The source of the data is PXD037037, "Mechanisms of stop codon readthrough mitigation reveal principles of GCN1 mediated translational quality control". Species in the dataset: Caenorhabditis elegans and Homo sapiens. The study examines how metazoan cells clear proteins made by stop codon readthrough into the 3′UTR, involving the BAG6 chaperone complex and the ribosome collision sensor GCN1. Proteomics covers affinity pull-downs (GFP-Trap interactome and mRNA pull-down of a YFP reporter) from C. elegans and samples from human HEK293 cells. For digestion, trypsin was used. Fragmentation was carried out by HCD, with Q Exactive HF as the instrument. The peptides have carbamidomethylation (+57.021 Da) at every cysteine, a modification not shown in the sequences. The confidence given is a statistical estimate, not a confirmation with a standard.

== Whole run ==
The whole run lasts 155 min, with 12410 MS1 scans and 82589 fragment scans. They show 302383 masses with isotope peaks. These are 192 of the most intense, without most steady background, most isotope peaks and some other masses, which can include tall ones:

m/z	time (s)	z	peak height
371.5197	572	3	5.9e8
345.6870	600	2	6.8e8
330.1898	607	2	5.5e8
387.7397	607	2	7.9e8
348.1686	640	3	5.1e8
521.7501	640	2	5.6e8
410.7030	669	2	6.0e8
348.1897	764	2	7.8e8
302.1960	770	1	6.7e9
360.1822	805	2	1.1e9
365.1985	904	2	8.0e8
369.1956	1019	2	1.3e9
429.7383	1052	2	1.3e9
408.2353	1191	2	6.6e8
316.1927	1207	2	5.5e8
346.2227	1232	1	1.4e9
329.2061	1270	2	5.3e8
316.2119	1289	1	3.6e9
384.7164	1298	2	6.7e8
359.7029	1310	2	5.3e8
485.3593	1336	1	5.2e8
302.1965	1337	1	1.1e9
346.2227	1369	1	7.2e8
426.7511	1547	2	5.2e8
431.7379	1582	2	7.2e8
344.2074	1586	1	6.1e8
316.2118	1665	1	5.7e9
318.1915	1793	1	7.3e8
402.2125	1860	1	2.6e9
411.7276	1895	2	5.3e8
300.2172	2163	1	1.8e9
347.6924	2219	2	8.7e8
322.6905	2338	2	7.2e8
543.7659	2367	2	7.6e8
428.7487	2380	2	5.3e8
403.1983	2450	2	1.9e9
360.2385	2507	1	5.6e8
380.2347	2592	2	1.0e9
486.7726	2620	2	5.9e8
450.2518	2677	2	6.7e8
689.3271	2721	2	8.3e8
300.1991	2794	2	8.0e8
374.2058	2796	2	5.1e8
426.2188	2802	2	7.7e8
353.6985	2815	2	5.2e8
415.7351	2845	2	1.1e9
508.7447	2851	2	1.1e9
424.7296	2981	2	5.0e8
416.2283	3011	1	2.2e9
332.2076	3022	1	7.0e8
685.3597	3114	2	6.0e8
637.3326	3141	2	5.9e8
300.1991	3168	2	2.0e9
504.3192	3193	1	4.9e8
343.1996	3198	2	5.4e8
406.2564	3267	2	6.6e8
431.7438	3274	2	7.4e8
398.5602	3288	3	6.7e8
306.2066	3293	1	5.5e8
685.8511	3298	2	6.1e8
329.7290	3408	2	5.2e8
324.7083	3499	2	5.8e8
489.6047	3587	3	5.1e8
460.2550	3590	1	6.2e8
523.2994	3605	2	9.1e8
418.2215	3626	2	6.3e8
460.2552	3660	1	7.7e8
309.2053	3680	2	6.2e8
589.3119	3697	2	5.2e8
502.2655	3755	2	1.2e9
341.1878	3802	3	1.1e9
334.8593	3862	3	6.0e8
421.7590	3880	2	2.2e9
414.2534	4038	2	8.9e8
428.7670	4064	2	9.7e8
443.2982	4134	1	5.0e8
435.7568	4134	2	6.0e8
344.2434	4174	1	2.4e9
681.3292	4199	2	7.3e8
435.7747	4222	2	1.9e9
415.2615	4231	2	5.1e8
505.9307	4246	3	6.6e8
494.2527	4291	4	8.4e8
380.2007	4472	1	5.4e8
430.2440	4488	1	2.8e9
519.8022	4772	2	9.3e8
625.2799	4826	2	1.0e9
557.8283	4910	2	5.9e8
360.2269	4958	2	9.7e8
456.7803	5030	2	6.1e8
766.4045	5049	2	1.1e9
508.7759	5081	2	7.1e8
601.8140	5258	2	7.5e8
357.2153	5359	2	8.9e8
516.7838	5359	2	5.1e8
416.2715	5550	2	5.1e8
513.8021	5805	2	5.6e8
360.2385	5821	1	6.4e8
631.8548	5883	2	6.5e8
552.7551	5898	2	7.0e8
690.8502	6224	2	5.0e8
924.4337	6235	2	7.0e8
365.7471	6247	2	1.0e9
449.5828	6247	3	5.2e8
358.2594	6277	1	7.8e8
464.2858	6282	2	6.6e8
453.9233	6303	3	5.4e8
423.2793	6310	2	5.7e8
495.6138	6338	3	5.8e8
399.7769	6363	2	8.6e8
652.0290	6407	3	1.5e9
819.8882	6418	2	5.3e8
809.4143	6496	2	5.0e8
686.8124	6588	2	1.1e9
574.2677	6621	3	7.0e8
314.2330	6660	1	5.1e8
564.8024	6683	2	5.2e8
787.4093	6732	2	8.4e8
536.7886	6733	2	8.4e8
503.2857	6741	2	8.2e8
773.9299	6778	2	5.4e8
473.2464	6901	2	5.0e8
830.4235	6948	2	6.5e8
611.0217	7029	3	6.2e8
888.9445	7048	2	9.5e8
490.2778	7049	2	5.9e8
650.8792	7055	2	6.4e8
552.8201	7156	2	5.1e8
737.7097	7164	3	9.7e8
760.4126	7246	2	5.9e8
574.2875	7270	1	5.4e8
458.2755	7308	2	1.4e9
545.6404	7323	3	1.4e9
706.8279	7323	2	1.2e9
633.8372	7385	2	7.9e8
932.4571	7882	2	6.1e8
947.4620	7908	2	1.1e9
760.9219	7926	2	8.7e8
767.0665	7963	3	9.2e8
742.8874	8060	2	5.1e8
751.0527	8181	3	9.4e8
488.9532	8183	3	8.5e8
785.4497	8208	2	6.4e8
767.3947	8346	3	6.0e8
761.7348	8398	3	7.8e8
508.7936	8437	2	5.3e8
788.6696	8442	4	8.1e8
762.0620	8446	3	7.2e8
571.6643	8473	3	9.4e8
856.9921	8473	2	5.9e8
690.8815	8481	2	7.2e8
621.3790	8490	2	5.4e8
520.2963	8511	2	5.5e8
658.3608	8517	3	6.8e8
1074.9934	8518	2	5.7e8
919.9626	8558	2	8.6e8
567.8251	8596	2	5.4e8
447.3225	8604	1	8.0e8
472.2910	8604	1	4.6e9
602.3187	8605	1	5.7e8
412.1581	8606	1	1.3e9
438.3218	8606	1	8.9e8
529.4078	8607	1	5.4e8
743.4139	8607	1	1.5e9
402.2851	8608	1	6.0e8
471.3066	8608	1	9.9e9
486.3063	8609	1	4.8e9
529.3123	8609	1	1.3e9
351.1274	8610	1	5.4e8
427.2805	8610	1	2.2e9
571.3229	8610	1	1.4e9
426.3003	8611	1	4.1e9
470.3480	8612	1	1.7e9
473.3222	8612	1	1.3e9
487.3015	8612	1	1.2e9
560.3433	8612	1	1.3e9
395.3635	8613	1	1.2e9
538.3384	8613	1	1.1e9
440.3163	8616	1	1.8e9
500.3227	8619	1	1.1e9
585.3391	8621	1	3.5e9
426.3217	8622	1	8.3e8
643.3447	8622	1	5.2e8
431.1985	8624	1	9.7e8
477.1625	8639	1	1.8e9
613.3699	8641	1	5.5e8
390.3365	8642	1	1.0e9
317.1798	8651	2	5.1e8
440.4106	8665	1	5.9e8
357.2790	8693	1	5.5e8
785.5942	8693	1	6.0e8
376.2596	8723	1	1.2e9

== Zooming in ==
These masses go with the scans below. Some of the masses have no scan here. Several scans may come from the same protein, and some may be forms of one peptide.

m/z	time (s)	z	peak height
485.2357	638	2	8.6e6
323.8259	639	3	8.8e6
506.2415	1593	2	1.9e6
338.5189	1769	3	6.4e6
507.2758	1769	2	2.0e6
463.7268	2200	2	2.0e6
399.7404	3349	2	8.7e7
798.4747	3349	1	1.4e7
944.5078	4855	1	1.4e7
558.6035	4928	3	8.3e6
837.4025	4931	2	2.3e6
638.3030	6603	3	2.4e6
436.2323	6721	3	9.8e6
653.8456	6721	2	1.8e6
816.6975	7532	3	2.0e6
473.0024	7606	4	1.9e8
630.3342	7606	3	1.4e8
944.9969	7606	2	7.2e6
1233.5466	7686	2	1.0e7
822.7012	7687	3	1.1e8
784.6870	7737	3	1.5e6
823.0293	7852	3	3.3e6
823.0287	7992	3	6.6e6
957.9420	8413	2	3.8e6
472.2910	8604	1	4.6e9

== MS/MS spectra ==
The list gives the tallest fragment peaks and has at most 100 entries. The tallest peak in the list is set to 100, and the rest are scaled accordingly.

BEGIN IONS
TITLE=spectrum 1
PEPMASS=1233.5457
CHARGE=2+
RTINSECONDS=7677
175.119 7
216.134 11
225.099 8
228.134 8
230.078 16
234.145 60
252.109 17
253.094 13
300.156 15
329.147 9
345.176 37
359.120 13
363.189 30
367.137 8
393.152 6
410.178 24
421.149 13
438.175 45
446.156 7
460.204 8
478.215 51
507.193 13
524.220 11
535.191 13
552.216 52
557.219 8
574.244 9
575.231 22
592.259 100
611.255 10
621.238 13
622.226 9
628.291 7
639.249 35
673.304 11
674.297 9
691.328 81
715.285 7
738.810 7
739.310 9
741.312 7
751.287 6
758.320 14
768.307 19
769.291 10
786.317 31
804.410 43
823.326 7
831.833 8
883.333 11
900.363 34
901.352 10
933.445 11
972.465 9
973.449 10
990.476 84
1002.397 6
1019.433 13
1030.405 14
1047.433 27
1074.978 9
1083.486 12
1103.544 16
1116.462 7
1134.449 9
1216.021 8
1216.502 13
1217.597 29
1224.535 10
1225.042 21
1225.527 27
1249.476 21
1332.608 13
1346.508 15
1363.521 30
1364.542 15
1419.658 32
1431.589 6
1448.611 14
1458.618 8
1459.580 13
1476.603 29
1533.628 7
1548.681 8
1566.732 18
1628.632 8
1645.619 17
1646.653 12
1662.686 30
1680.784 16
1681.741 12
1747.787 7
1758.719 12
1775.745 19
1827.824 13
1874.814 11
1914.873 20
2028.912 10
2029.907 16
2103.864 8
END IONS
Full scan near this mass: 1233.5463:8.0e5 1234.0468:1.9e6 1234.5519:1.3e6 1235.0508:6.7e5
Possible sequences:
1) NADHNSFNFSDNIGEIVNDESK | 0.99
Ions assigned:
* 592.259 = y5
* 990.476 = y9
* 691.328 = y6
* 234.145 = y2
* 552.216 = b5
* 478.215 = y4
* 438.175 = b4
* 804.410 = y7
* 345.176 = y3-18
* 639.249 = b6
* 900.363 = b8
* 1419.658 = y13
* 786.317 = b7
* 1363.521 = b12
* 363.189 = y3
* 1662.686 = b15
* 1217.597 = y11
* 1476.603 = b13
* 1047.433 = b9
* 410.178 = a4
* 575.231 = y5-17
* 1225.042 = precursor-17^2+
* 1249.476 = b11
* 1914.873 = y17
* 768.307 = b7-18
* 1775.745 = b16
* 1566.732 = y14
* 1645.619 = b15-17
* 252.109 = internal-HN
* 1680.784 = y15
* 230.078 = internal-DN
* 2029.907 = y18 isotope
* 1103.544 = y10
* 1346.508 = b12-17
* 300.156 = internal-IGE
* 1030.405 = b9-17
* 1448.611 = a13
* 758.320 = b14-18^2+
* 1332.608 = y12
* 1827.824 = y16
* 535.191 = b5-17
* 1459.580 = b13-17
* 421.149 = b4-17
* 1019.433 = a9
* 359.120 = internal-NDE
* 253.094 = internal-DH
* 621.238 = b6-18
* 1758.719 = b16-17
* 1083.486 = y19^2+
* 524.220 = a5
* 883.333 = b8-17
* 673.304 = y6-18
* 216.134 = y2-18
* 933.445 = y8
* 1874.814 = b17
* 611.255 = a6
* 1224.535 = precursor-18^2+
* 973.449 = y9-17
* 769.291 = b7-17
* 2028.912 = y18
* 739.310 = b13^2+ isotope
* 1074.978 = y19-17^2+
* 1134.449 = b10
* 329.147 = internal-VND
* 574.244 = y5-18
* 674.297 = y6-17
* 972.465 = y9-18
* 622.226 = b6-17
* 228.134 = internal-NI
* 460.204 = y4-18
* 831.833 = b15^2+
* 2103.864 = b19
* 225.099 = internal-DH-28
* 1458.618 = b13-18
* 367.137 = internal-DHN
* 823.326 = b15-17^2+
* 738.810 = b13^2+
* 1116.462 = b10-18
* 1533.628 = b14

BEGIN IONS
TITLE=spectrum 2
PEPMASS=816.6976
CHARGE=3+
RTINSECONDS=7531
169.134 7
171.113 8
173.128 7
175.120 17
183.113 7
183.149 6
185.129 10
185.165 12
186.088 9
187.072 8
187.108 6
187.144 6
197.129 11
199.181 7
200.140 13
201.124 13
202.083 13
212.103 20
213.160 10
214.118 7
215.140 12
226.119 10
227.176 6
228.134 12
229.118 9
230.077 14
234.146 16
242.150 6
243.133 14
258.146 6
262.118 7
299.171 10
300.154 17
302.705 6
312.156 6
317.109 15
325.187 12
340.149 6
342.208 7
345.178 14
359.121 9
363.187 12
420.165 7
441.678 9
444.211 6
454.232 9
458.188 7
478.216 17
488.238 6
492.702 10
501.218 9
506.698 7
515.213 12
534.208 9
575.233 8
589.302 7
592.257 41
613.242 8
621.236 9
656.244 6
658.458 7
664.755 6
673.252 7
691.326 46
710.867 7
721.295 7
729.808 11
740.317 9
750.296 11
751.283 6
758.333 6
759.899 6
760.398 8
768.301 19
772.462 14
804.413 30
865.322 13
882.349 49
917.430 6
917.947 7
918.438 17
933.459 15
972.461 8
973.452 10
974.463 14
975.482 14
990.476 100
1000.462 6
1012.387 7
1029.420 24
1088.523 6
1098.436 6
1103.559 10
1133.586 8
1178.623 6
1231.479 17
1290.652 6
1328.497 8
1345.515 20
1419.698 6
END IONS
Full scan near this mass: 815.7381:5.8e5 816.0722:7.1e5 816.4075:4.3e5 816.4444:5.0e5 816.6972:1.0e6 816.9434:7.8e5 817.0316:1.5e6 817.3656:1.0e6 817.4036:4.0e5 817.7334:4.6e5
Compared with scan 1, this peptide measures about 18.01 Da lighter. Recurring here: that scan's y3, y4, y5, y6, y7, y8, y9 and y10. Shifted by that mass: scan 1's b4 to 420.165, b5 to 534.208, b6 to 621.236, b7 to 768.301, b8 to 882.349.
Possible sequences:
1) NAD[Dehydrated]HNSFNFSDNIGEIVNDESK | 0.85
Ions assigned:
* 990.476 = y9
* 882.349 = b8
* 691.326 = y6
* 592.257 = y5
* 804.413 = y7
* 1029.420 = b9
* 1345.515 = b12
* 768.301 = b7
* 300.154 = internal-IGE
* 478.216 = y4
* 1231.479 = b11
* 234.146 = y2
* 317.109 = internal-SDN
* 933.459 = y8
* 230.077 = internal-DN
* 345.178 = y3-18
* 243.133 = internal-EI
* 200.140 = internal-NI-28
* 202.083 = internal-NS
* 865.322 = b8-17
* 363.187 = y3
* 228.134 = internal-NI
* 515.213 = b9^2+
* 215.140 = internal-EI-28
* 185.165 = internal-IV-28
* 729.808 = b13^2+
* 750.296 = b7-18
* 213.160 = internal-IV
* 1103.559 = y10
* 973.452 = y9-17
* 740.317 = a7
* 186.088 = b2
* 441.678 = b8^2+
* 534.208 = b5
* 621.236 = b6
* 359.121 = internal-NDE
* 575.233 = y5-17
* 187.072 = internal-GE
* 1328.497 = b12-17
* 972.461 = y9-18
* 171.113 = internal-IG
* 506.698 = b9-17^2+
* 214.118 = internal-VN
* 420.165 = b4
* 458.188 = internal-VNDE
* 721.295 = b13-17^2+
* 262.118 = internal-FN
* 1012.387 = b9-17
* 664.755 = b12-17^2+
* 751.283 = b7-17
* 1098.436 = b10-18

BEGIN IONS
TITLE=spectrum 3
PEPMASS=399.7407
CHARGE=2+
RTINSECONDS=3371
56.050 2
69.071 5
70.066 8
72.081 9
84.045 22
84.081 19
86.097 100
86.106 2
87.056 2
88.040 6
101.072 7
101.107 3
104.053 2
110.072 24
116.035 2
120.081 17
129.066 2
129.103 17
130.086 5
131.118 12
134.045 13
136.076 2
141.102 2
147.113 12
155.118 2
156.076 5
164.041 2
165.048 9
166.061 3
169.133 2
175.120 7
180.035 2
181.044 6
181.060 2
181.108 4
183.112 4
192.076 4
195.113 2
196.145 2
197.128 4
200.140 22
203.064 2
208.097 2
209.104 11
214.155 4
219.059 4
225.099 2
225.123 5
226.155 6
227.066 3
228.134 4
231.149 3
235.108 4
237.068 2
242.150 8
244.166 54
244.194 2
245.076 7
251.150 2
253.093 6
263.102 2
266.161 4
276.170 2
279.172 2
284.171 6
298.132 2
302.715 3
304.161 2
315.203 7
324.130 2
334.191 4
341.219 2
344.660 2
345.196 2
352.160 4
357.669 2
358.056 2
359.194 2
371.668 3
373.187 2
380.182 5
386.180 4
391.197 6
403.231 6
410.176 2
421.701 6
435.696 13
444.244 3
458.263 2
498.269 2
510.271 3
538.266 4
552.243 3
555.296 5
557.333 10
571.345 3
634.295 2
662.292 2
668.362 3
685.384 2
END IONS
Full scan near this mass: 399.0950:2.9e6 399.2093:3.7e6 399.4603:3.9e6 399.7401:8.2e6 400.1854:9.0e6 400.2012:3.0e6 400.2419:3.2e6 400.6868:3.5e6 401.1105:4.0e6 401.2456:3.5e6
Possible sequences:
1) LQIEAPK | 0.98
Ions assigned:
* 86.097 = immonium L/I
* 244.166 = y2
* 84.045 = immonium E-18
* 84.081 = immonium K-17
* 129.103 = y1-18
* 147.113 = y1
* 557.333 = y5
* 242.150 = b2
* 70.066 = immonium P
* 315.203 = y3
* 101.072 = immonium Q
* 226.155 = y2-18
* 130.086 = y1-17
* 225.123 = b2-17
* 334.191 = y6-18^2+
* 214.155 = a2
* 444.244 = y4
* 668.362 = y6-17
* 101.107 = immonium K
* 685.384 = y6
* 279.172 = y5^2+

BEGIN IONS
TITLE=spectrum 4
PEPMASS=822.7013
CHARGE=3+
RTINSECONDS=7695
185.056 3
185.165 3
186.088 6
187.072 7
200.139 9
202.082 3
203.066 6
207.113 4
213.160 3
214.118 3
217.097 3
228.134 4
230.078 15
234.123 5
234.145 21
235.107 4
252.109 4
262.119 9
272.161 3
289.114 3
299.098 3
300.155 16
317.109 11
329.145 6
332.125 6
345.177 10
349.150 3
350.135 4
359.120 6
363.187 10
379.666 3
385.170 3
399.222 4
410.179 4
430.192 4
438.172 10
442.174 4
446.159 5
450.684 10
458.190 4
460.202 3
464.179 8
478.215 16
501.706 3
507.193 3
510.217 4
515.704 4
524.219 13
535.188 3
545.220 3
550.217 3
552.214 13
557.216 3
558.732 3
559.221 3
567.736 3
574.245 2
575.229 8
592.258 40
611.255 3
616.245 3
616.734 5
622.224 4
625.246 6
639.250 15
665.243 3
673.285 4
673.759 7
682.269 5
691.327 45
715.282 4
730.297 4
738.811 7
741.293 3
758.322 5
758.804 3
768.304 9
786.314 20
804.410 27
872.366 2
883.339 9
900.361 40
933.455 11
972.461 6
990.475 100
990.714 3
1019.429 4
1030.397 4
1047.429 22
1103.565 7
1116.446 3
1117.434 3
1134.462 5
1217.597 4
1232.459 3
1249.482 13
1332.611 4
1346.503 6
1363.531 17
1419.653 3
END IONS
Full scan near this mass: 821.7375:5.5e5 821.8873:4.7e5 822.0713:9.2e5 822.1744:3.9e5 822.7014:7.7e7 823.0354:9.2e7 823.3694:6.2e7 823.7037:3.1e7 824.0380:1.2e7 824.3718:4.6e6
The same neutral mass as scan 1, in a different charge state and at about the same time. The peaks in common include that scan's y5, y6, y7, y8, y9, y10, y11 and y13.
Possible sequences:
1) NADHNSFNFSDNIGEIVNDESK | 0.99
Ions assigned:
* 990.475 = y9
* 691.327 = y6
* 900.361 = b8
* 592.258 = y5
* 804.410 = y7
* 1047.429 = b9
* 234.145 = y2
* 786.314 = b7
* 1363.531 = b12
* 478.215 = y4
* 300.155 = internal-IGE
* 230.078 = internal-DN
* 639.250 = b6
* 552.214 = b5
* 524.219 = b9^2+
* 1249.482 = b11
* 933.455 = y8
* 317.109 = internal-SDN
* 450.684 = b8^2+
* 345.177 = y3-18
* 438.172 = b4
* 363.187 = y3
* 883.339 = b8-17
* 768.304 = b7-18
* 262.119 = internal-FN
* 200.139 = internal-NI-28
* 575.229 = y5-17
* 464.179 = internal-NFSD
* 738.811 = b13^2+
* 1103.565 = y10
* 673.759 = b12-17^2+
* 187.072 = internal-AD
* 1346.503 = b12-17
* 625.246 = b11^2+
* 359.120 = internal-NDE
* 186.088 = b2
* 332.125 = internal-FSD-18
* 203.066 = internal-SD
* 972.461 = y9-18
* 329.145 = internal-VND
* 758.322 = b14-18^2+
* 234.123 = internal-FN-28
* 1134.462 = b10
* 682.269 = b12^2+
* 616.734 = b11-17^2+
* 1019.429 = a9
* 442.174 = b8-17^2+
* 410.179 = a4
* 1030.397 = b9-17
* 235.107 = internal-SF
* 399.222 = internal-GEIV
* 515.704 = b9-17^2+
* 622.224 = b6-17
* 430.192 = internal-SDNI
* 228.134 = internal-NI
* 1217.597 = y11
* 730.297 = b13-17^2+
* 252.109 = internal-HN
* 207.113 = internal-SF-28
* 458.190 = internal-VNDE
* 350.135 = internal-FSD
* 559.221 = b10-17^2+
* 185.056 = internal-SD-18
* 185.165 = internal-IV-28
* 217.097 = internal-SF-18
* 611.255 = a6
* 1232.459 = b11-17
* 616.245 = b11-18^2+
* 460.202 = y4-18
* 1419.653 = y13
* 567.736 = b10^2+
* 1116.446 = b10-18
* 558.732 = b10-18^2+
* 758.804 = b14-17^2+
* 213.160 = internal-IV
* 202.082 = internal-NS
* 299.098 = internal-SDN-18
* 535.188 = b5-17
* 214.118 = internal-VN
* 1117.434 = b10-17
* 349.150 = internal-NSF
* 872.366 = a8
* 574.245 = y5-18

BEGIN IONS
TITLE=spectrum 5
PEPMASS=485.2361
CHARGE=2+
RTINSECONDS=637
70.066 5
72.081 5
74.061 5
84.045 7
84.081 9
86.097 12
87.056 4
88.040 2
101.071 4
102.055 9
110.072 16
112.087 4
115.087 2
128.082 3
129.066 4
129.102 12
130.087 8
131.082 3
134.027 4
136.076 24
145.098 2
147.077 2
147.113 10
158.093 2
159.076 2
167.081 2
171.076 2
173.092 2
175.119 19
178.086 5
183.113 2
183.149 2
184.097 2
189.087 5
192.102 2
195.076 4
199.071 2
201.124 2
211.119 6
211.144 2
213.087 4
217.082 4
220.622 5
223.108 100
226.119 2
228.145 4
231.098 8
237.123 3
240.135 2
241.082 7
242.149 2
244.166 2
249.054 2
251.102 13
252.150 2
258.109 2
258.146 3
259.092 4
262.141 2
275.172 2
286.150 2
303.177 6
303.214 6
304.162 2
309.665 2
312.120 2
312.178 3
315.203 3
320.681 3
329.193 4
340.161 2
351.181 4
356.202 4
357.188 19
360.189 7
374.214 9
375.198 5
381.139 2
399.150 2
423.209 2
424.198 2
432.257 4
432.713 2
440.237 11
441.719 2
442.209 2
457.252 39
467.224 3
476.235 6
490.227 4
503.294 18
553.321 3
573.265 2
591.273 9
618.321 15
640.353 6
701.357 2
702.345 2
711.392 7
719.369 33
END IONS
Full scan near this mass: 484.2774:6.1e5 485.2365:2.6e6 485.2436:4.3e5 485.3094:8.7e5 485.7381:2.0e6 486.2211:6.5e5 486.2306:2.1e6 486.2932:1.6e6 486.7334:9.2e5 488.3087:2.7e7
Possible sequences:
1) SYTDAERK | 0.99
Ions assigned:
* 223.108 = a2
* 719.369 = y6
* 136.076 = immonium Y
* 357.188 = internal-AER
* 503.294 = y4
* 618.321 = y5
* 251.102 = b2
* 129.102 = y1-18
* 147.113 = y1
* 84.081 = immonium K-17
* 102.055 = immonium E
* 130.087 = y1-17
* 360.189 = y6^2+
* 84.045 = immonium E-18
* 303.214 = y2
* 476.235 = precursor-18^2+
* 74.061 = immonium T
* 351.181 = y6-18^2+
* 112.087 = immonium R-17
* 432.257 = y3
* 309.665 = y5^2+
* 701.357 = y6-18
* 252.150 = y4^2+
* 441.719 = y7^2+
* 702.345 = y6-17
* 88.040 = immonium D
* 432.713 = y7-18^2+

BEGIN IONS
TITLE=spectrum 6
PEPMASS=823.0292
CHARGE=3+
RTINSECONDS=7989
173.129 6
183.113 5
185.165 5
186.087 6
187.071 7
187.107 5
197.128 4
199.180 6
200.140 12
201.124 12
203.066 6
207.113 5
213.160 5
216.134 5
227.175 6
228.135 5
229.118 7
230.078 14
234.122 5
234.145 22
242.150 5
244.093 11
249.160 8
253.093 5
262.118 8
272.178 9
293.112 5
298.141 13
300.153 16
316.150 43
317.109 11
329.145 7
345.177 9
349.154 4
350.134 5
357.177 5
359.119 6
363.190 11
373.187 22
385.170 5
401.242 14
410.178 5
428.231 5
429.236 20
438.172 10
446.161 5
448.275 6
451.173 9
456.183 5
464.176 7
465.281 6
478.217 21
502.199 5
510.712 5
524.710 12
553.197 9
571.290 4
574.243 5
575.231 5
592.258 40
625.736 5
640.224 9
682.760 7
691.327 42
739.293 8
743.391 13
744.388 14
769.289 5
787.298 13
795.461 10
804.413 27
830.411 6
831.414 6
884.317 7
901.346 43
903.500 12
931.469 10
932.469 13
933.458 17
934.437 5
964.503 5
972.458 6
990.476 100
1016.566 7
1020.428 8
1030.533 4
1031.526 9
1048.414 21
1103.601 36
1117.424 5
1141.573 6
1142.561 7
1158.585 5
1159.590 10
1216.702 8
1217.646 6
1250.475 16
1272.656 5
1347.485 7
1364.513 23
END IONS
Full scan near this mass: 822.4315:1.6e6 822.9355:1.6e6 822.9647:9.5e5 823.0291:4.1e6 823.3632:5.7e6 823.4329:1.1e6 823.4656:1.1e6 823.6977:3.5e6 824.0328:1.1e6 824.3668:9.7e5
Relative to scan 4, this peptide measures about 0.98 Da heavier. Recurring here: that scan's y2, y3, y4, y5, y6, y7, y8 and y9. Moved by the same mass, divided by the ion's charge: that scan's b5 to 553.197, b6 to 640.224, b7 to 787.298, b8 to 901.346, b8^2+ to 451.173.
Possible sequences:
1) NADHN[Deamidated]SFNFSDNIGEIVNDESK | 0.80
2) N[Deamidated]ADHNSFNFSDNIGEIVNDESK | 0.15
The site of the modification is ambiguous.
Ions assigned for the first candidate:
* 990.476 = y9
* 901.346 = b8
* 691.327 = y6
* 592.258 = y5
* 804.413 = y7
* 1364.513 = b12
* 234.145 = y2
* 478.217 = y4
* 1048.414 = b9
* 933.458 = y8
* 300.153 = internal-IGE
* 1250.475 = b11
* 230.078 = internal-DN
* 787.298 = b7
* 200.140 = internal-NI-28
* 524.710 = b9^2+
* 317.109 = internal-SDN
* 363.190 = y3
* 438.172 = b4
* 451.173 = b8^2+
* 553.197 = b5
* 345.177 = y3-18
* 640.224 = b6
* 262.118 = internal-FN
* 739.293 = b13^2+
* 187.071 = internal-AD
* 1347.485 = b12-17
* 682.760 = b12^2+
* 464.176 = internal-N[Deamidated]SFN
* 329.145 = internal-VND
* 884.317 = b8-17
* 203.066 = internal-N[Deamidated]S
* 186.087 = b2
* 359.119 = internal-NDE
* 972.458 = y9-18
* 625.736 = b11^2+
* 575.231 = y5-17
* 228.135 = internal-NI
* 234.122 = internal-FN-28
* 253.093 = internal-DH
* 410.178 = a4
* 213.160 = internal-IV
* 185.165 = internal-IV-28
* 1117.424 = b10-18
* 216.134 = y2-18
* 350.134 = internal-N[Deamidated]SF
* 769.289 = b7-18
* 574.243 = y5-18
* 349.154 = internal-SFN

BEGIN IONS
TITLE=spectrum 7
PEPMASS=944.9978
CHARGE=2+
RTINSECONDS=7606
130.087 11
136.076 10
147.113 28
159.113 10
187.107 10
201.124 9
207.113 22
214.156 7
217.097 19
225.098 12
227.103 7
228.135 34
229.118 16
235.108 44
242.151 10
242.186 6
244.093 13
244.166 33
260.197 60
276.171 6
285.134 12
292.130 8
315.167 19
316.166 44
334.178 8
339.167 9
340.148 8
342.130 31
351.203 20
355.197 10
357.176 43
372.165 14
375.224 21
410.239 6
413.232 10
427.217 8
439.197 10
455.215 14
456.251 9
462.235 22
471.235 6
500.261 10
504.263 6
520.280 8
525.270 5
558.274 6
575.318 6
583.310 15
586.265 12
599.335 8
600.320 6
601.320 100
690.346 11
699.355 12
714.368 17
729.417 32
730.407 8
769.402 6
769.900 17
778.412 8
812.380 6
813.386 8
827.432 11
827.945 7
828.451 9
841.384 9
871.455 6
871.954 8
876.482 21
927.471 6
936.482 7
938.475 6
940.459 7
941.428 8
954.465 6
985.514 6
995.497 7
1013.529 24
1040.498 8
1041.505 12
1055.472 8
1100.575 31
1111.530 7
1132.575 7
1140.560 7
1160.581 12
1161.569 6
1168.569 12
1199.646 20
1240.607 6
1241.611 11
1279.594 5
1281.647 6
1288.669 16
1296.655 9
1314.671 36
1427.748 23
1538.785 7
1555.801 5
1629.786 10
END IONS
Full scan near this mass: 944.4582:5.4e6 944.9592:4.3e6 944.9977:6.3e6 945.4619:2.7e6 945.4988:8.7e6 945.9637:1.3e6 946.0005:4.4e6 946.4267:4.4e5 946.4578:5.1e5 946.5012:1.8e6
Possible sequences:
1) FSVQLDVSHFKPEDLK | 0.99
Ions assigned:
* 601.320 = y5
* 260.197 = y2
* 235.108 = b2
* 316.166 = b3-18
* 357.176 = internal-QLD
* 1314.671 = y11
* 228.135 = internal-VQ
* 729.417 = y6
* 1100.575 = y9
* 342.130 = internal-PED
* 147.113 = y1
* 1013.529 = y8
* 1427.748 = y12
* 207.113 = a2
* 462.235 = b4
* 375.224 = y3
* 876.482 = y7
* 1199.646 = y10
* 315.167 = internal-SVQ
* 217.097 = b2-18
* 714.368 = y12^2+
* 769.900 = y13-17^2+
* 1288.669 = b11
* 229.118 = internal-LD
* 583.310 = y5-18
* 455.215 = internal-PEDL
* 372.165 = internal-SHF
* 1160.581 = b10
* 285.134 = internal-HF
* 225.098 = internal-SH
* 690.346 = b6
* 130.087 = y1-17
* 159.113 = internal-SV-28
* 242.151 = internal-QL
* 187.107 = internal-SV
* 355.197 = internal-KPE
* 1629.786 = b14
* 413.232 = internal-HFK
* 500.261 = internal-SHFK
* 439.197 = internal-DVSH
* 201.124 = internal-LD-28
* 828.451 = y14^2+ isotope
* 1296.655 = y11-18
* 334.178 = b3
* 871.954 = b15^2+
* 778.412 = y13^2+
* 214.156 = internal-QL-28
* 227.103 = internal-PE
* 827.945 = y14^2+
* 995.497 = b9-18
* 1132.575 = a10
* 936.482 = precursor-17^2+
* 1538.785 = y13-17
* 276.171 = internal-FK
* 871.455 = y15^2+
* 504.263 = y4
* 769.402 = y13-18^2+
* 242.186 = y2-18
* 600.320 = y10^2+
* 575.318 = b5
* 471.235 = internal-VSHF
* 1555.801 = y13

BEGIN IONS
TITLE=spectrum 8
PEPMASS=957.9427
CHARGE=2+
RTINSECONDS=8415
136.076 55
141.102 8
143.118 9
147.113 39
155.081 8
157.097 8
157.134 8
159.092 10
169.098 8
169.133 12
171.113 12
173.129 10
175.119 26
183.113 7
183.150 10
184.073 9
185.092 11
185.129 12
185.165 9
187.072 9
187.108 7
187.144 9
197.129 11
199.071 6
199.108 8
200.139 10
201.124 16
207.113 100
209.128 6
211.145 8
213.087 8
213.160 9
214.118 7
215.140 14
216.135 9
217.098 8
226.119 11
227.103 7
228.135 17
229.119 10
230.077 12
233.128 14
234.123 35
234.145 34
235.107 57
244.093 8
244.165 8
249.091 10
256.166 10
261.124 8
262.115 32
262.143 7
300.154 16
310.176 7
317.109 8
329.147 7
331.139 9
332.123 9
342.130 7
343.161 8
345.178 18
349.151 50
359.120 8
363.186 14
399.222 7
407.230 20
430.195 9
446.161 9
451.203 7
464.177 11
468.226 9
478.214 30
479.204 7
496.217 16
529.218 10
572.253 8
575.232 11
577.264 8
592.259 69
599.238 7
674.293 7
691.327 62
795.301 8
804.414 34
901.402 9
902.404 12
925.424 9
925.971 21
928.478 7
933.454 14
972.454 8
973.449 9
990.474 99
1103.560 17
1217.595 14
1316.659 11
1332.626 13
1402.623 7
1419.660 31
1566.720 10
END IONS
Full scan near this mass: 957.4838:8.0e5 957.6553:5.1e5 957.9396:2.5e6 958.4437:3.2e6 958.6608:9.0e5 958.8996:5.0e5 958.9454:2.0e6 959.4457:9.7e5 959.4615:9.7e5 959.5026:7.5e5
Relative to scan 1, the neutral mass is about 551.21 Da lighter. Shared peaks include that scan's y7, y8, y9, y10, y11, y12, y13 and y14. Shifted by that mass: scan 1's b7 to 235.107 (b2 here), b8 to 349.151 (b3 here), b9 to 496.217 (b4 here).
Possible sequences:
1) SFNFSDNIGEIVNDESK | 0.99
Ions assigned:
* 207.113 = a2
* 990.474 = y9
* 592.259 = y5
* 691.327 = y6
* 235.107 = b2
* 349.151 = b3
* 147.113 = y1
* 234.145 = y2
* 804.414 = y7
* 1419.660 = y13
* 478.214 = y4
* 345.178 = y3-18
* 228.135 = internal-NI
* 1103.560 = y10
* 300.154 = internal-IGE
* 496.217 = b4
* 1217.595 = y11
* 363.186 = y3
* 933.454 = y8
* 1332.626 = y12
* 171.113 = internal-IG
* 230.077 = internal-DN
* 575.232 = y5-17
* 464.177 = internal-NFSD
* 200.139 = internal-NI-28
* 1566.720 = y14
* 973.449 = y9-17
* 187.072 = internal-GE
* 468.226 = a4
* 185.165 = internal-IV-28
* 213.160 = internal-IV
* 331.139 = b3-18
* 430.195 = internal-SDNI
* 143.118 = internal-IG-28
* 332.123 = b3-17
* 216.135 = y2-18
* 217.098 = b2-18
* 359.120 = internal-NDE
* 343.161 = internal-DNI
* 972.454 = y9-18
* 795.301 = b7-17
* 317.109 = internal-SDN
* 399.222 = internal-GEIV
* 329.147 = internal-VND
* 674.293 = y6-17
* 1402.623 = y13-17
* 214.118 = internal-VN

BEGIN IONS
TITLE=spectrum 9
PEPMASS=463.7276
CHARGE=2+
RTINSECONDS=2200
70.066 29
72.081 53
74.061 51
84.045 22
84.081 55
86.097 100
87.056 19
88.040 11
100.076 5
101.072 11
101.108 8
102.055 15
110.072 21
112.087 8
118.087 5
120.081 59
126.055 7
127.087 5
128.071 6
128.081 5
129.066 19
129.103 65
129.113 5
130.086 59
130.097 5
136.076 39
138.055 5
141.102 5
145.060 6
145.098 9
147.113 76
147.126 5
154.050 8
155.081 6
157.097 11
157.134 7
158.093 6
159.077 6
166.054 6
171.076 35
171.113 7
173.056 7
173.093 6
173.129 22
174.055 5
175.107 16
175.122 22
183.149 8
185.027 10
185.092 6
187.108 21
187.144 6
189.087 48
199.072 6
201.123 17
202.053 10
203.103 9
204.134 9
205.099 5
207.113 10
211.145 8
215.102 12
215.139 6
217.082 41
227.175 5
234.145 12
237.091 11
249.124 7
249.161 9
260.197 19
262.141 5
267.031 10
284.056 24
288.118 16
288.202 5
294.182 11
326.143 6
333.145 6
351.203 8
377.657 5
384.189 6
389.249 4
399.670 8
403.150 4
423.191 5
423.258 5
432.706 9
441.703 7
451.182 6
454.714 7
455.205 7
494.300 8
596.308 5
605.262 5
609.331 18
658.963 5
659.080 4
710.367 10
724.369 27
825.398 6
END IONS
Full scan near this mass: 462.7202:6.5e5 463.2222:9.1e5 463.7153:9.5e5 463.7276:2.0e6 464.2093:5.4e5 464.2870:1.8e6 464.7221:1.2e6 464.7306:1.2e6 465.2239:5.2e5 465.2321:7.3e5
Possible sequences:
1) TDTDAYIK | 0.99
Ions assigned:
* 86.097 = immonium L/I
* 147.113 = y1
* 129.103 = y1-18
* 130.086 = y1-17
* 84.081 = immonium K-17
* 74.061 = a1
* 189.087 = a2
* 217.082 = b2
* 136.076 = immonium Y
* 260.197 = y2
* 609.331 = y5
* 288.118 = internal-TDA
* 88.040 = immonium D
* 710.367 = y6
* 494.300 = y4
* 101.108 = immonium K
* 455.205 = precursor-17^2+
* 454.714 = precursor-18^2+
* 199.072 = b2-18
* 825.398 = y7
* 451.182 = internal-TDAY
* 423.258 = y3

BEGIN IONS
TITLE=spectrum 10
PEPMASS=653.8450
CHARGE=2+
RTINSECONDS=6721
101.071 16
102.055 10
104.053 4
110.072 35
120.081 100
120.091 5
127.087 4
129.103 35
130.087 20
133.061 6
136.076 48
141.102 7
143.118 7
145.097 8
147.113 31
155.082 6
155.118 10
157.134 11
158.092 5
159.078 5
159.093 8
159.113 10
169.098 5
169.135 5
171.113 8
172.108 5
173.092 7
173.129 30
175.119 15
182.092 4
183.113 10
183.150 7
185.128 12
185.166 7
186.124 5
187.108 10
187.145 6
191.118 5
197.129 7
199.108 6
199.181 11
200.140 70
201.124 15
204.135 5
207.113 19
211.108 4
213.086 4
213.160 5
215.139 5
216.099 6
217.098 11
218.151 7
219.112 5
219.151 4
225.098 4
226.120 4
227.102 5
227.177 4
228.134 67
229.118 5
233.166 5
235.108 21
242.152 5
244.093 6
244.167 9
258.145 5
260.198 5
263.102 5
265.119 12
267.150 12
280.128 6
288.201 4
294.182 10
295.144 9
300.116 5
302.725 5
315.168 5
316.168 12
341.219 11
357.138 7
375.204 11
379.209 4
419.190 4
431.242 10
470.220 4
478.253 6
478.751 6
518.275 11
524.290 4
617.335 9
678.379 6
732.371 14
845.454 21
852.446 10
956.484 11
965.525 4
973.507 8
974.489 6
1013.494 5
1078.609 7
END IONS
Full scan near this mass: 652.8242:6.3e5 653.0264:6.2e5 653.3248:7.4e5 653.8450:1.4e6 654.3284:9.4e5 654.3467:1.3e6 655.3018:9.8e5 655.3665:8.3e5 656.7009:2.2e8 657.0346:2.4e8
Against scan 7, this peptide measures about 582.31 Da lighter. Shared peaks include scan 7's b2 and y1. Shifted by that mass: that scan's y7 to 294.182 (y2 here), y9 to 518.275 (y4 here), y10 to 617.335 (y5 here), y11 to 732.371 (y6 here), y12 to 845.454 (y7 here).
Possible sequences:
1) FSVQLDVSHFK | 0.99
Ions assigned:
* 120.081 = immonium F
* 129.103 = y1-18
* 110.072 = immonium H
* 147.113 = y1
* 845.454 = y7
* 235.108 = b2
* 130.087 = y1-17
* 207.113 = a2
* 101.071 = immonium Q
* 732.371 = y6
* 316.168 = b3-18
* 956.484 = y8-17
* 341.219 = internal-VQL
* 518.275 = y4
* 217.098 = b2-18
* 431.242 = y3
* 294.182 = y2
* 617.335 = y5
* 973.507 = y8
* 478.751 = y8-17^2+
* 478.253 = y8-18^2+
* 1013.494 = b9
* 315.168 = internal-SVQ

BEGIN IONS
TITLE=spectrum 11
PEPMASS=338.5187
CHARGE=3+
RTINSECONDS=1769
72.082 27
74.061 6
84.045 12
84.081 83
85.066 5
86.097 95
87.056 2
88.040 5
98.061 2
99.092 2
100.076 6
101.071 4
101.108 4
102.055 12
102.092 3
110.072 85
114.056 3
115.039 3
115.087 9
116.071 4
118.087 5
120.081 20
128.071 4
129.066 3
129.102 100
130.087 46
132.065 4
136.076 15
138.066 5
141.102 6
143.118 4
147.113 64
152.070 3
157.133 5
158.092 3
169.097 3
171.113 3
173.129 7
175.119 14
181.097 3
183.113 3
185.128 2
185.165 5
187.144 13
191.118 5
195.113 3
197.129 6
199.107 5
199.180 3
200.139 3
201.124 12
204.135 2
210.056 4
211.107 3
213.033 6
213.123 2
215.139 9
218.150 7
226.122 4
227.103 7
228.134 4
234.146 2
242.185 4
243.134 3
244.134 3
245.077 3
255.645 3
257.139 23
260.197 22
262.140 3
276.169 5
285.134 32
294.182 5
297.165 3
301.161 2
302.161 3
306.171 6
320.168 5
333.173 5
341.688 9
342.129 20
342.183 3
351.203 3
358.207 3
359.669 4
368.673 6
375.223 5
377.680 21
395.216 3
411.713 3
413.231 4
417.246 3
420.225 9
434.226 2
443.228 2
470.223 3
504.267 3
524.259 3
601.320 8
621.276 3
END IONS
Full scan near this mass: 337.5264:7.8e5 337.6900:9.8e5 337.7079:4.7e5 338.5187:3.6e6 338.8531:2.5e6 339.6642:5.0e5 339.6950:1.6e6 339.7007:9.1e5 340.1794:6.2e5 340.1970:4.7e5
Compared with scan 7, this peptide measures about 875.45 Da lighter. The peaks in common include that scan's y1, y2, y3, y4 and y5. Shifted by that mass, divided by the ion's charge: that scan's b10 to 285.134 (b2 here), b11 to 413.231 (b3 here), b15^2+ to 434.226 (b7^2+ here).
Possible sequences:
1) HFKPEDLK | 0.98
Ions assigned:
* 129.102 = y1-18
* 86.097 = immonium L/I
* 110.072 = immonium H
* 84.081 = immonium K-17
* 147.113 = y1
* 130.087 = y1-17
* 285.134 = b2
* 257.139 = a2
* 260.197 = y2
* 377.680 = b6^2+
* 120.081 = immonium F
* 342.129 = internal-PED
* 102.055 = immonium E
* 84.045 = immonium E-18
* 601.320 = y5
* 227.103 = internal-PE
* 368.673 = b6-18^2+
* 74.061 = y1^2+
* 375.223 = y3
* 88.040 = immonium D
* 276.169 = internal-FK
* 199.107 = internal-PE-28
* 320.168 = b5^2+
* 101.108 = immonium K
* 413.231 = b3
* 242.185 = y2-18
* 470.223 = internal-KPED
* 504.267 = y4
* 245.077 = internal-ED
* 395.216 = b3-18
* 255.645 = b4^2+
* 434.226 = b7^2+
* 301.161 = y5^2+

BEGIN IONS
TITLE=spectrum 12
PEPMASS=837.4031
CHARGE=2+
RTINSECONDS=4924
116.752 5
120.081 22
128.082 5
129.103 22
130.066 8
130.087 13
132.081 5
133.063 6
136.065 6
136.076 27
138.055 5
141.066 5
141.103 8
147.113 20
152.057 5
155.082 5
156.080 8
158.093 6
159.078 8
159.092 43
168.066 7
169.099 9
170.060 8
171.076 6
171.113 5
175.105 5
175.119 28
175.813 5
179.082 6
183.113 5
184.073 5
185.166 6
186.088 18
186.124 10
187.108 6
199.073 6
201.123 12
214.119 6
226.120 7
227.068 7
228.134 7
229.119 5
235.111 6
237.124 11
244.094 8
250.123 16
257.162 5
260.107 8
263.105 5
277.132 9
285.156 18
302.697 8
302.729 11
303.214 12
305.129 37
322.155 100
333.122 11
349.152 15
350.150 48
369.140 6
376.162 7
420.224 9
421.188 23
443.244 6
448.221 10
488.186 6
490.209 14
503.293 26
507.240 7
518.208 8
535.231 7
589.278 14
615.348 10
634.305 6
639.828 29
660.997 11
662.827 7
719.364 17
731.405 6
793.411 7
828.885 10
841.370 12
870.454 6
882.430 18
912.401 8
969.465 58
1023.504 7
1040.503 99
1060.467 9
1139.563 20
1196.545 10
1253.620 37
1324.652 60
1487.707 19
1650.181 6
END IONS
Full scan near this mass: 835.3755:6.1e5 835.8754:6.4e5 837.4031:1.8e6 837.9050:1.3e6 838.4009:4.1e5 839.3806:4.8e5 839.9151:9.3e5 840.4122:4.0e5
Against scan 5, the neutral mass is about 704.33 Da heavier. Shared peaks include that scan's y1, y2, y4 and y6.
Possible sequences:
1) WYANVASYTDAERK | 0.99
Ions assigned:
* 322.155 = a2
* 1040.503 = y9
* 1324.652 = y12
* 969.465 = y8
* 350.150 = b2
* 159.092 = immonium W
* 1253.620 = y11
* 136.076 = immonium Y
* 503.293 = y4
* 421.188 = b3
* 129.103 = y1-18
* 147.113 = y1
* 1139.563 = y10
* 1487.707 = y13
* 882.430 = y7
* 186.088 = internal-AN
* 285.156 = internal-ANV
* 719.364 = y6
* 349.152 = internal-YAN
* 130.087 = y1-17
* 303.214 = y2
* 448.221 = internal-YANV
* 186.124 = internal-NV-28
* 828.885 = precursor-17^2+
* 159.078 = internal-AS
* 518.208 = b4-17
* 662.827 = y12^2+
* 535.231 = b4
* 214.119 = internal-NV
* 634.305 = b5
* 158.093 = internal-AN-28
* 171.113 = internal-VA
* 141.066 = internal-AS-18

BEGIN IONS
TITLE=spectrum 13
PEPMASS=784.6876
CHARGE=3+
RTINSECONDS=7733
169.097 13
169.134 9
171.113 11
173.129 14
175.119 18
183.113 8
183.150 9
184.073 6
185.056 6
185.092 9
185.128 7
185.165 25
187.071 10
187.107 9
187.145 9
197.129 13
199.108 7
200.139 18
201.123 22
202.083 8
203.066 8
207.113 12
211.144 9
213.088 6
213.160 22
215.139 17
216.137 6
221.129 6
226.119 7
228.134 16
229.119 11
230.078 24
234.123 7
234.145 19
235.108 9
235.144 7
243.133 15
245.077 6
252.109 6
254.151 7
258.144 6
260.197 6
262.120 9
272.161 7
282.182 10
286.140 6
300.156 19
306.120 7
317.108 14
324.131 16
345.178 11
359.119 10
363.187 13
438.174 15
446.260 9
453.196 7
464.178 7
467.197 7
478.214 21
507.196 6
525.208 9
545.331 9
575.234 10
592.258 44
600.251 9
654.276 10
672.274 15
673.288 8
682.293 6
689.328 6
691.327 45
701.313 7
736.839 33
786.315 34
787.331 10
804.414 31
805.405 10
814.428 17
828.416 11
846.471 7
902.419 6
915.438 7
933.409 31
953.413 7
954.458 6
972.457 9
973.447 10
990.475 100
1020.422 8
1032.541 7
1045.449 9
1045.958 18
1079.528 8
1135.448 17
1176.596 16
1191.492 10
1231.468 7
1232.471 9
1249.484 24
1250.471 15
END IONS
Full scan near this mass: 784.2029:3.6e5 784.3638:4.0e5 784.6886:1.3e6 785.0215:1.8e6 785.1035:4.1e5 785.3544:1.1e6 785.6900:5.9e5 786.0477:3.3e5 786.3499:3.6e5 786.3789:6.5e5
Against scan 1, the neutral mass is about 114.04 Da lighter. The peaks in common include scan 1's y2, y3, y4, y5, y6, y7 and y9. Shifted by that mass: that scan's b4 to 324.131 (b3 here), b5 to 438.174 (b4 here), b6 to 525.208 (b5 here), b7 to 672.274 (b6 here), b8 to 786.315 (b7 here).
Possible sequences:
1) ADHNSFNFSDNIGEIVNDESK | 0.99
Ions assigned:
* 990.475 = y9
* 691.327 = y6
* 592.258 = y5
* 786.315 = b7
* 804.414 = y7
* 1249.484 = b11
* 478.214 = y4
* 234.145 = y2
* 300.156 = internal-IGE
* 1135.448 = b10
* 324.131 = b3
* 438.174 = b4
* 672.274 = b6
* 317.108 = internal-SDN
* 363.187 = y3
* 345.178 = y3-18
* 359.119 = internal-NDE
* 973.447 = y9-17
* 575.234 = y5-17
* 187.071 = b2
* 525.208 = b5
* 1232.471 = b11-17
* 972.457 = y9-18
* 1020.422 = b9
* 464.178 = internal-NFSD
* 1231.468 = b11-18
* 306.120 = b3-18
* 915.438 = y8-18
* 467.197 = b8^2+
* 216.137 = y2-18
* 507.196 = b5-18

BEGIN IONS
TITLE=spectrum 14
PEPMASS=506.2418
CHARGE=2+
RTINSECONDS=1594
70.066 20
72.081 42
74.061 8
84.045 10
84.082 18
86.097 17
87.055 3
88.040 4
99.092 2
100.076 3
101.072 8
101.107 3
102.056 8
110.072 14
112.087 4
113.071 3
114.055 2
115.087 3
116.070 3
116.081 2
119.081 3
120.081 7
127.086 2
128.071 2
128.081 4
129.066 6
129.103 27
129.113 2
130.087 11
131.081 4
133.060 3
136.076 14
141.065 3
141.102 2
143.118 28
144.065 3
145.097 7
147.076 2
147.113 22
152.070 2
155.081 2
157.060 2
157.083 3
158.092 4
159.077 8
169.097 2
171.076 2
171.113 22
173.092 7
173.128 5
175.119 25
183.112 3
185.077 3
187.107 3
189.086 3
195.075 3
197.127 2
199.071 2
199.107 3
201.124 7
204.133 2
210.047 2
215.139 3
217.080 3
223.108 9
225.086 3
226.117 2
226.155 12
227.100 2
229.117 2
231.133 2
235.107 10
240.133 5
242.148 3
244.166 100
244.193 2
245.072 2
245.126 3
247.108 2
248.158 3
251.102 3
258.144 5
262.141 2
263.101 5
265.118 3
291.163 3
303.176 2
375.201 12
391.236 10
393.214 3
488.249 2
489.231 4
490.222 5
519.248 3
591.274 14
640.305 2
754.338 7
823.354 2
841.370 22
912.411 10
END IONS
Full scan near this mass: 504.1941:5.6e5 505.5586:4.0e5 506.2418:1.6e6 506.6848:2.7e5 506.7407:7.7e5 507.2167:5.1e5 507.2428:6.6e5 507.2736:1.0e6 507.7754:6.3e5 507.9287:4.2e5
Possible sequences:
1) VASYTDAER | 0.99
Ions assigned:
* 72.081 = immonium V
* 143.118 = a2
* 175.119 = y1
* 171.113 = b2
* 841.370 = y7
* 136.076 = immonium Y
* 591.274 = y5
* 375.201 = y3
* 84.045 = immonium E-18
* 912.411 = y8
* 102.056 = immonium E
* 74.061 = immonium T
* 754.338 = y6
* 490.222 = y4
* 258.144 = b3
* 240.133 = b3-18
* 112.087 = immonium R-17
* 158.092 = y1-17
* 88.040 = immonium D
* 129.113 = immonium R
* 823.354 = y7-18

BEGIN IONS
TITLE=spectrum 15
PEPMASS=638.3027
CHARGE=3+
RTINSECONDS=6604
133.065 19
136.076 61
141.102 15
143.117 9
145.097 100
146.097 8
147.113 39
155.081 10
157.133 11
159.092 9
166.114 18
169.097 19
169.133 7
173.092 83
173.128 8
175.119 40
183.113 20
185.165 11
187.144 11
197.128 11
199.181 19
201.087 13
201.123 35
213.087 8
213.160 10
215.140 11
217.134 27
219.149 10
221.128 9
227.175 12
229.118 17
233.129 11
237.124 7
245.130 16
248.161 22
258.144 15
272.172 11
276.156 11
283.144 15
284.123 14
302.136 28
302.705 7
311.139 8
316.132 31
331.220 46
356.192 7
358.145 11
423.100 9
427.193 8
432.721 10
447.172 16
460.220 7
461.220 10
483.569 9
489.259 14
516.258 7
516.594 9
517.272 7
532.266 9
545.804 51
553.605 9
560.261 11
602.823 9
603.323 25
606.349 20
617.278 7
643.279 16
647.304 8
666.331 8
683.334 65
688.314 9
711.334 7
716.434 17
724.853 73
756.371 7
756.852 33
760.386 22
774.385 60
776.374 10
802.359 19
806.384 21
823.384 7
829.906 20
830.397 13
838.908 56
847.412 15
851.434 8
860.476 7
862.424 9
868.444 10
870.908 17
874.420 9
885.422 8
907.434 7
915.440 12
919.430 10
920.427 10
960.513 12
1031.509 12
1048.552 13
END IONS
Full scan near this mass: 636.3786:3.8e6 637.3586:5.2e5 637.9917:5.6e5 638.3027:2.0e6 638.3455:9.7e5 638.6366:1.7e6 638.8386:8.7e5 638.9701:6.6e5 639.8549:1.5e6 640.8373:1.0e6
Possible sequences:
1) TAEVM[Oxidation]CDILAFEADRR | 0.99
Ions assigned:
* 145.097 = a2
* 173.092 = b2
* 724.853 = y12-64^2+
* 683.334 = y11^2+
* 774.385 = y13-64^2+
* 838.908 = y14-64^2+
* 545.804 = y9^2+
* 331.220 = y2
* 175.119 = y1
* 756.852 = y12^2+
* 302.136 = b3
* 603.323 = y10^2+
* 806.384 = y13^2+
* 166.114 = y2^2+
* 870.908 = y14^2+
* 847.412 = y7-17
* 489.259 = y8^2+
* 284.123 = b3-18
* 432.721 = y7^2+
* 776.374 = y6-17
* 155.081 = b2-18
* 423.100 = internal-M[Oxidation]CD

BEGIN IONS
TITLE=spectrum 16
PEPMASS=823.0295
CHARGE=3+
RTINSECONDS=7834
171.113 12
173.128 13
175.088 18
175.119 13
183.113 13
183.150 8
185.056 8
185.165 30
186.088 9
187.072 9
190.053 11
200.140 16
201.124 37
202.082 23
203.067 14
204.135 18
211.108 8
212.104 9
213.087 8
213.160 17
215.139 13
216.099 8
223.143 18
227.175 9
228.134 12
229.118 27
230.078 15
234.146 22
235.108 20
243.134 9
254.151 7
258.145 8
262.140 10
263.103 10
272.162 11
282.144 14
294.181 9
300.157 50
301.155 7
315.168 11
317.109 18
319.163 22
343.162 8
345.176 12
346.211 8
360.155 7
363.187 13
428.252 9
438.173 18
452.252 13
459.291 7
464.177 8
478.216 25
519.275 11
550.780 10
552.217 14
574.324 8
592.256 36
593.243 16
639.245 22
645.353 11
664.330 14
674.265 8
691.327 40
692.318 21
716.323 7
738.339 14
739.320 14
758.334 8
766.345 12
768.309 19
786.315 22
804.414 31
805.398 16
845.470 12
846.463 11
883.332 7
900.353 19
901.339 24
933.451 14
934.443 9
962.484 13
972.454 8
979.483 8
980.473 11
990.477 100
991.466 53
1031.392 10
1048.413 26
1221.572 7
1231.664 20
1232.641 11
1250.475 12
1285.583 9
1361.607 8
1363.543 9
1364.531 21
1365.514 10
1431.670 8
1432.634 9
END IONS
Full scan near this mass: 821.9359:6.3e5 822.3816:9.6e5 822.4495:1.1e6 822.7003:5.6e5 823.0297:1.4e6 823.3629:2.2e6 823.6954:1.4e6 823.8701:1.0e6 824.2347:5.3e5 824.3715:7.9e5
Against scan 4, the neutral mass is about 0.98 Da heavier. Recurring here: scan 4's y2, y3, y4, y5, y6, y7, y8 and y9. Shifted by that mass: that scan's b8 to 901.339, b9 to 1048.413, b11 to 1250.475, b12 to 1364.531.
Possible sequences:
1) NADHNSFN[Deamidated]FSDNIGEIVNDESK | 0.95
Ions assigned:
* 990.477 = y9
* 300.157 = internal-IGE
* 691.327 = y6
* 592.256 = y5
* 804.414 = y7
* 1048.413 = b9
* 478.216 = y4
* 901.339 = b8
* 234.146 = y2
* 786.315 = b7
* 639.245 = b6
* 1364.531 = b12
* 768.309 = b7-18
* 438.173 = b4
* 317.109 = internal-SDN
* 282.144 = internal-IGE-18
* 552.217 = b5
* 933.451 = y8
* 363.187 = y3
* 345.176 = y3-18
* 1250.475 = b11
* 1031.392 = b9-17
* 186.088 = b2
* 464.177 = internal-NSFN[Deamidated]
* 343.162 = internal-DNI
* 972.454 = y9-18
* 883.332 = b8-18

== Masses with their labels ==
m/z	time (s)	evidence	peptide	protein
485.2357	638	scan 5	SYTDAERK	eef-1B.1
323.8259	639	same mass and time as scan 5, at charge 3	SYTDAERK	eef-1B.1
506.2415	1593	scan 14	VASYTDAER	eef-1B.1
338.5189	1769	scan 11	HFKPEDLK	hsp-16.48
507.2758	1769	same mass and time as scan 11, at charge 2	HFKPEDLK	hsp-16.48
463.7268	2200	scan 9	TDTDAYIK	txt-17
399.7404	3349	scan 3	LQIEAPK	hsp-16.48 (or a close relative)
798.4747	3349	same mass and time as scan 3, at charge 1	LQIEAPK	hsp-16.48 (or a close relative)
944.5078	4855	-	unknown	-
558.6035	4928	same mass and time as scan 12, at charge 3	WYANVASYTDAERK	eef-1B.1
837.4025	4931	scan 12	WYANVASYTDAERK	eef-1B.1
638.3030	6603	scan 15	TAEVM[Oxidation]CDILAFEADRR	vha-16
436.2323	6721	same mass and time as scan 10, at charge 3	FSVQLDVSHFK	hsp-16.48 (or a close relative)
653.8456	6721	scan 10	FSVQLDVSHFK	hsp-16.48 (or a close relative)
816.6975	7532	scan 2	NAD[Dehydrated]HNSFNFSDNIGEIVNDESK	hsp-16.48 (or a close relative)
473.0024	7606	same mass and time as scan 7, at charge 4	FSVQLDVSHFKPEDLK	hsp-16.48
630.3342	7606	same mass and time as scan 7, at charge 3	FSVQLDVSHFKPEDLK	hsp-16.48
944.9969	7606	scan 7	FSVQLDVSHFKPEDLK	hsp-16.48
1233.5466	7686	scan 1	NADHNSFNFSDNIGEIVNDESK	hsp-16.48 (or a close relative)
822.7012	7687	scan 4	NADHNSFNFSDNIGEIVNDESK	hsp-16.48 (or a close relative)
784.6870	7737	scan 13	ADHNSFNFSDNIGEIVNDESK	hsp-16.48 (or a close relative)
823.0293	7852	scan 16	NADHNSFN[Deamidated]FSDNIGEIVNDESK	hsp-16.48 (or a close relative)
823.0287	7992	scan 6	NADHN[Deamidated]SFNFSDNIGEIVNDESK (site uncertain)	hsp-16.48 (or a close relative)
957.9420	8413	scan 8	SFNFSDNIGEIVNDESK	hsp-16.48 (or a close relative)
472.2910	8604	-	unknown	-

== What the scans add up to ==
- Scans 1, 2, 3, 4, 6, 7, 8, 10, 11, 13 and 16: 7 peptides of Heat shock protein Hsp-16.48/Hsp-16.49 (hsp-16.48, P02513). These scans cover residues 32-69 and 121-127 of its 143 residues. 5 of the peptides could also come from a close relative.
- Scans 5, 12 and 14: 3 peptides of Probable elongation factor 1-beta/1-delta 1 (eef-1B.1, P34460). These scans cover residues 55-68 of its 213 residues.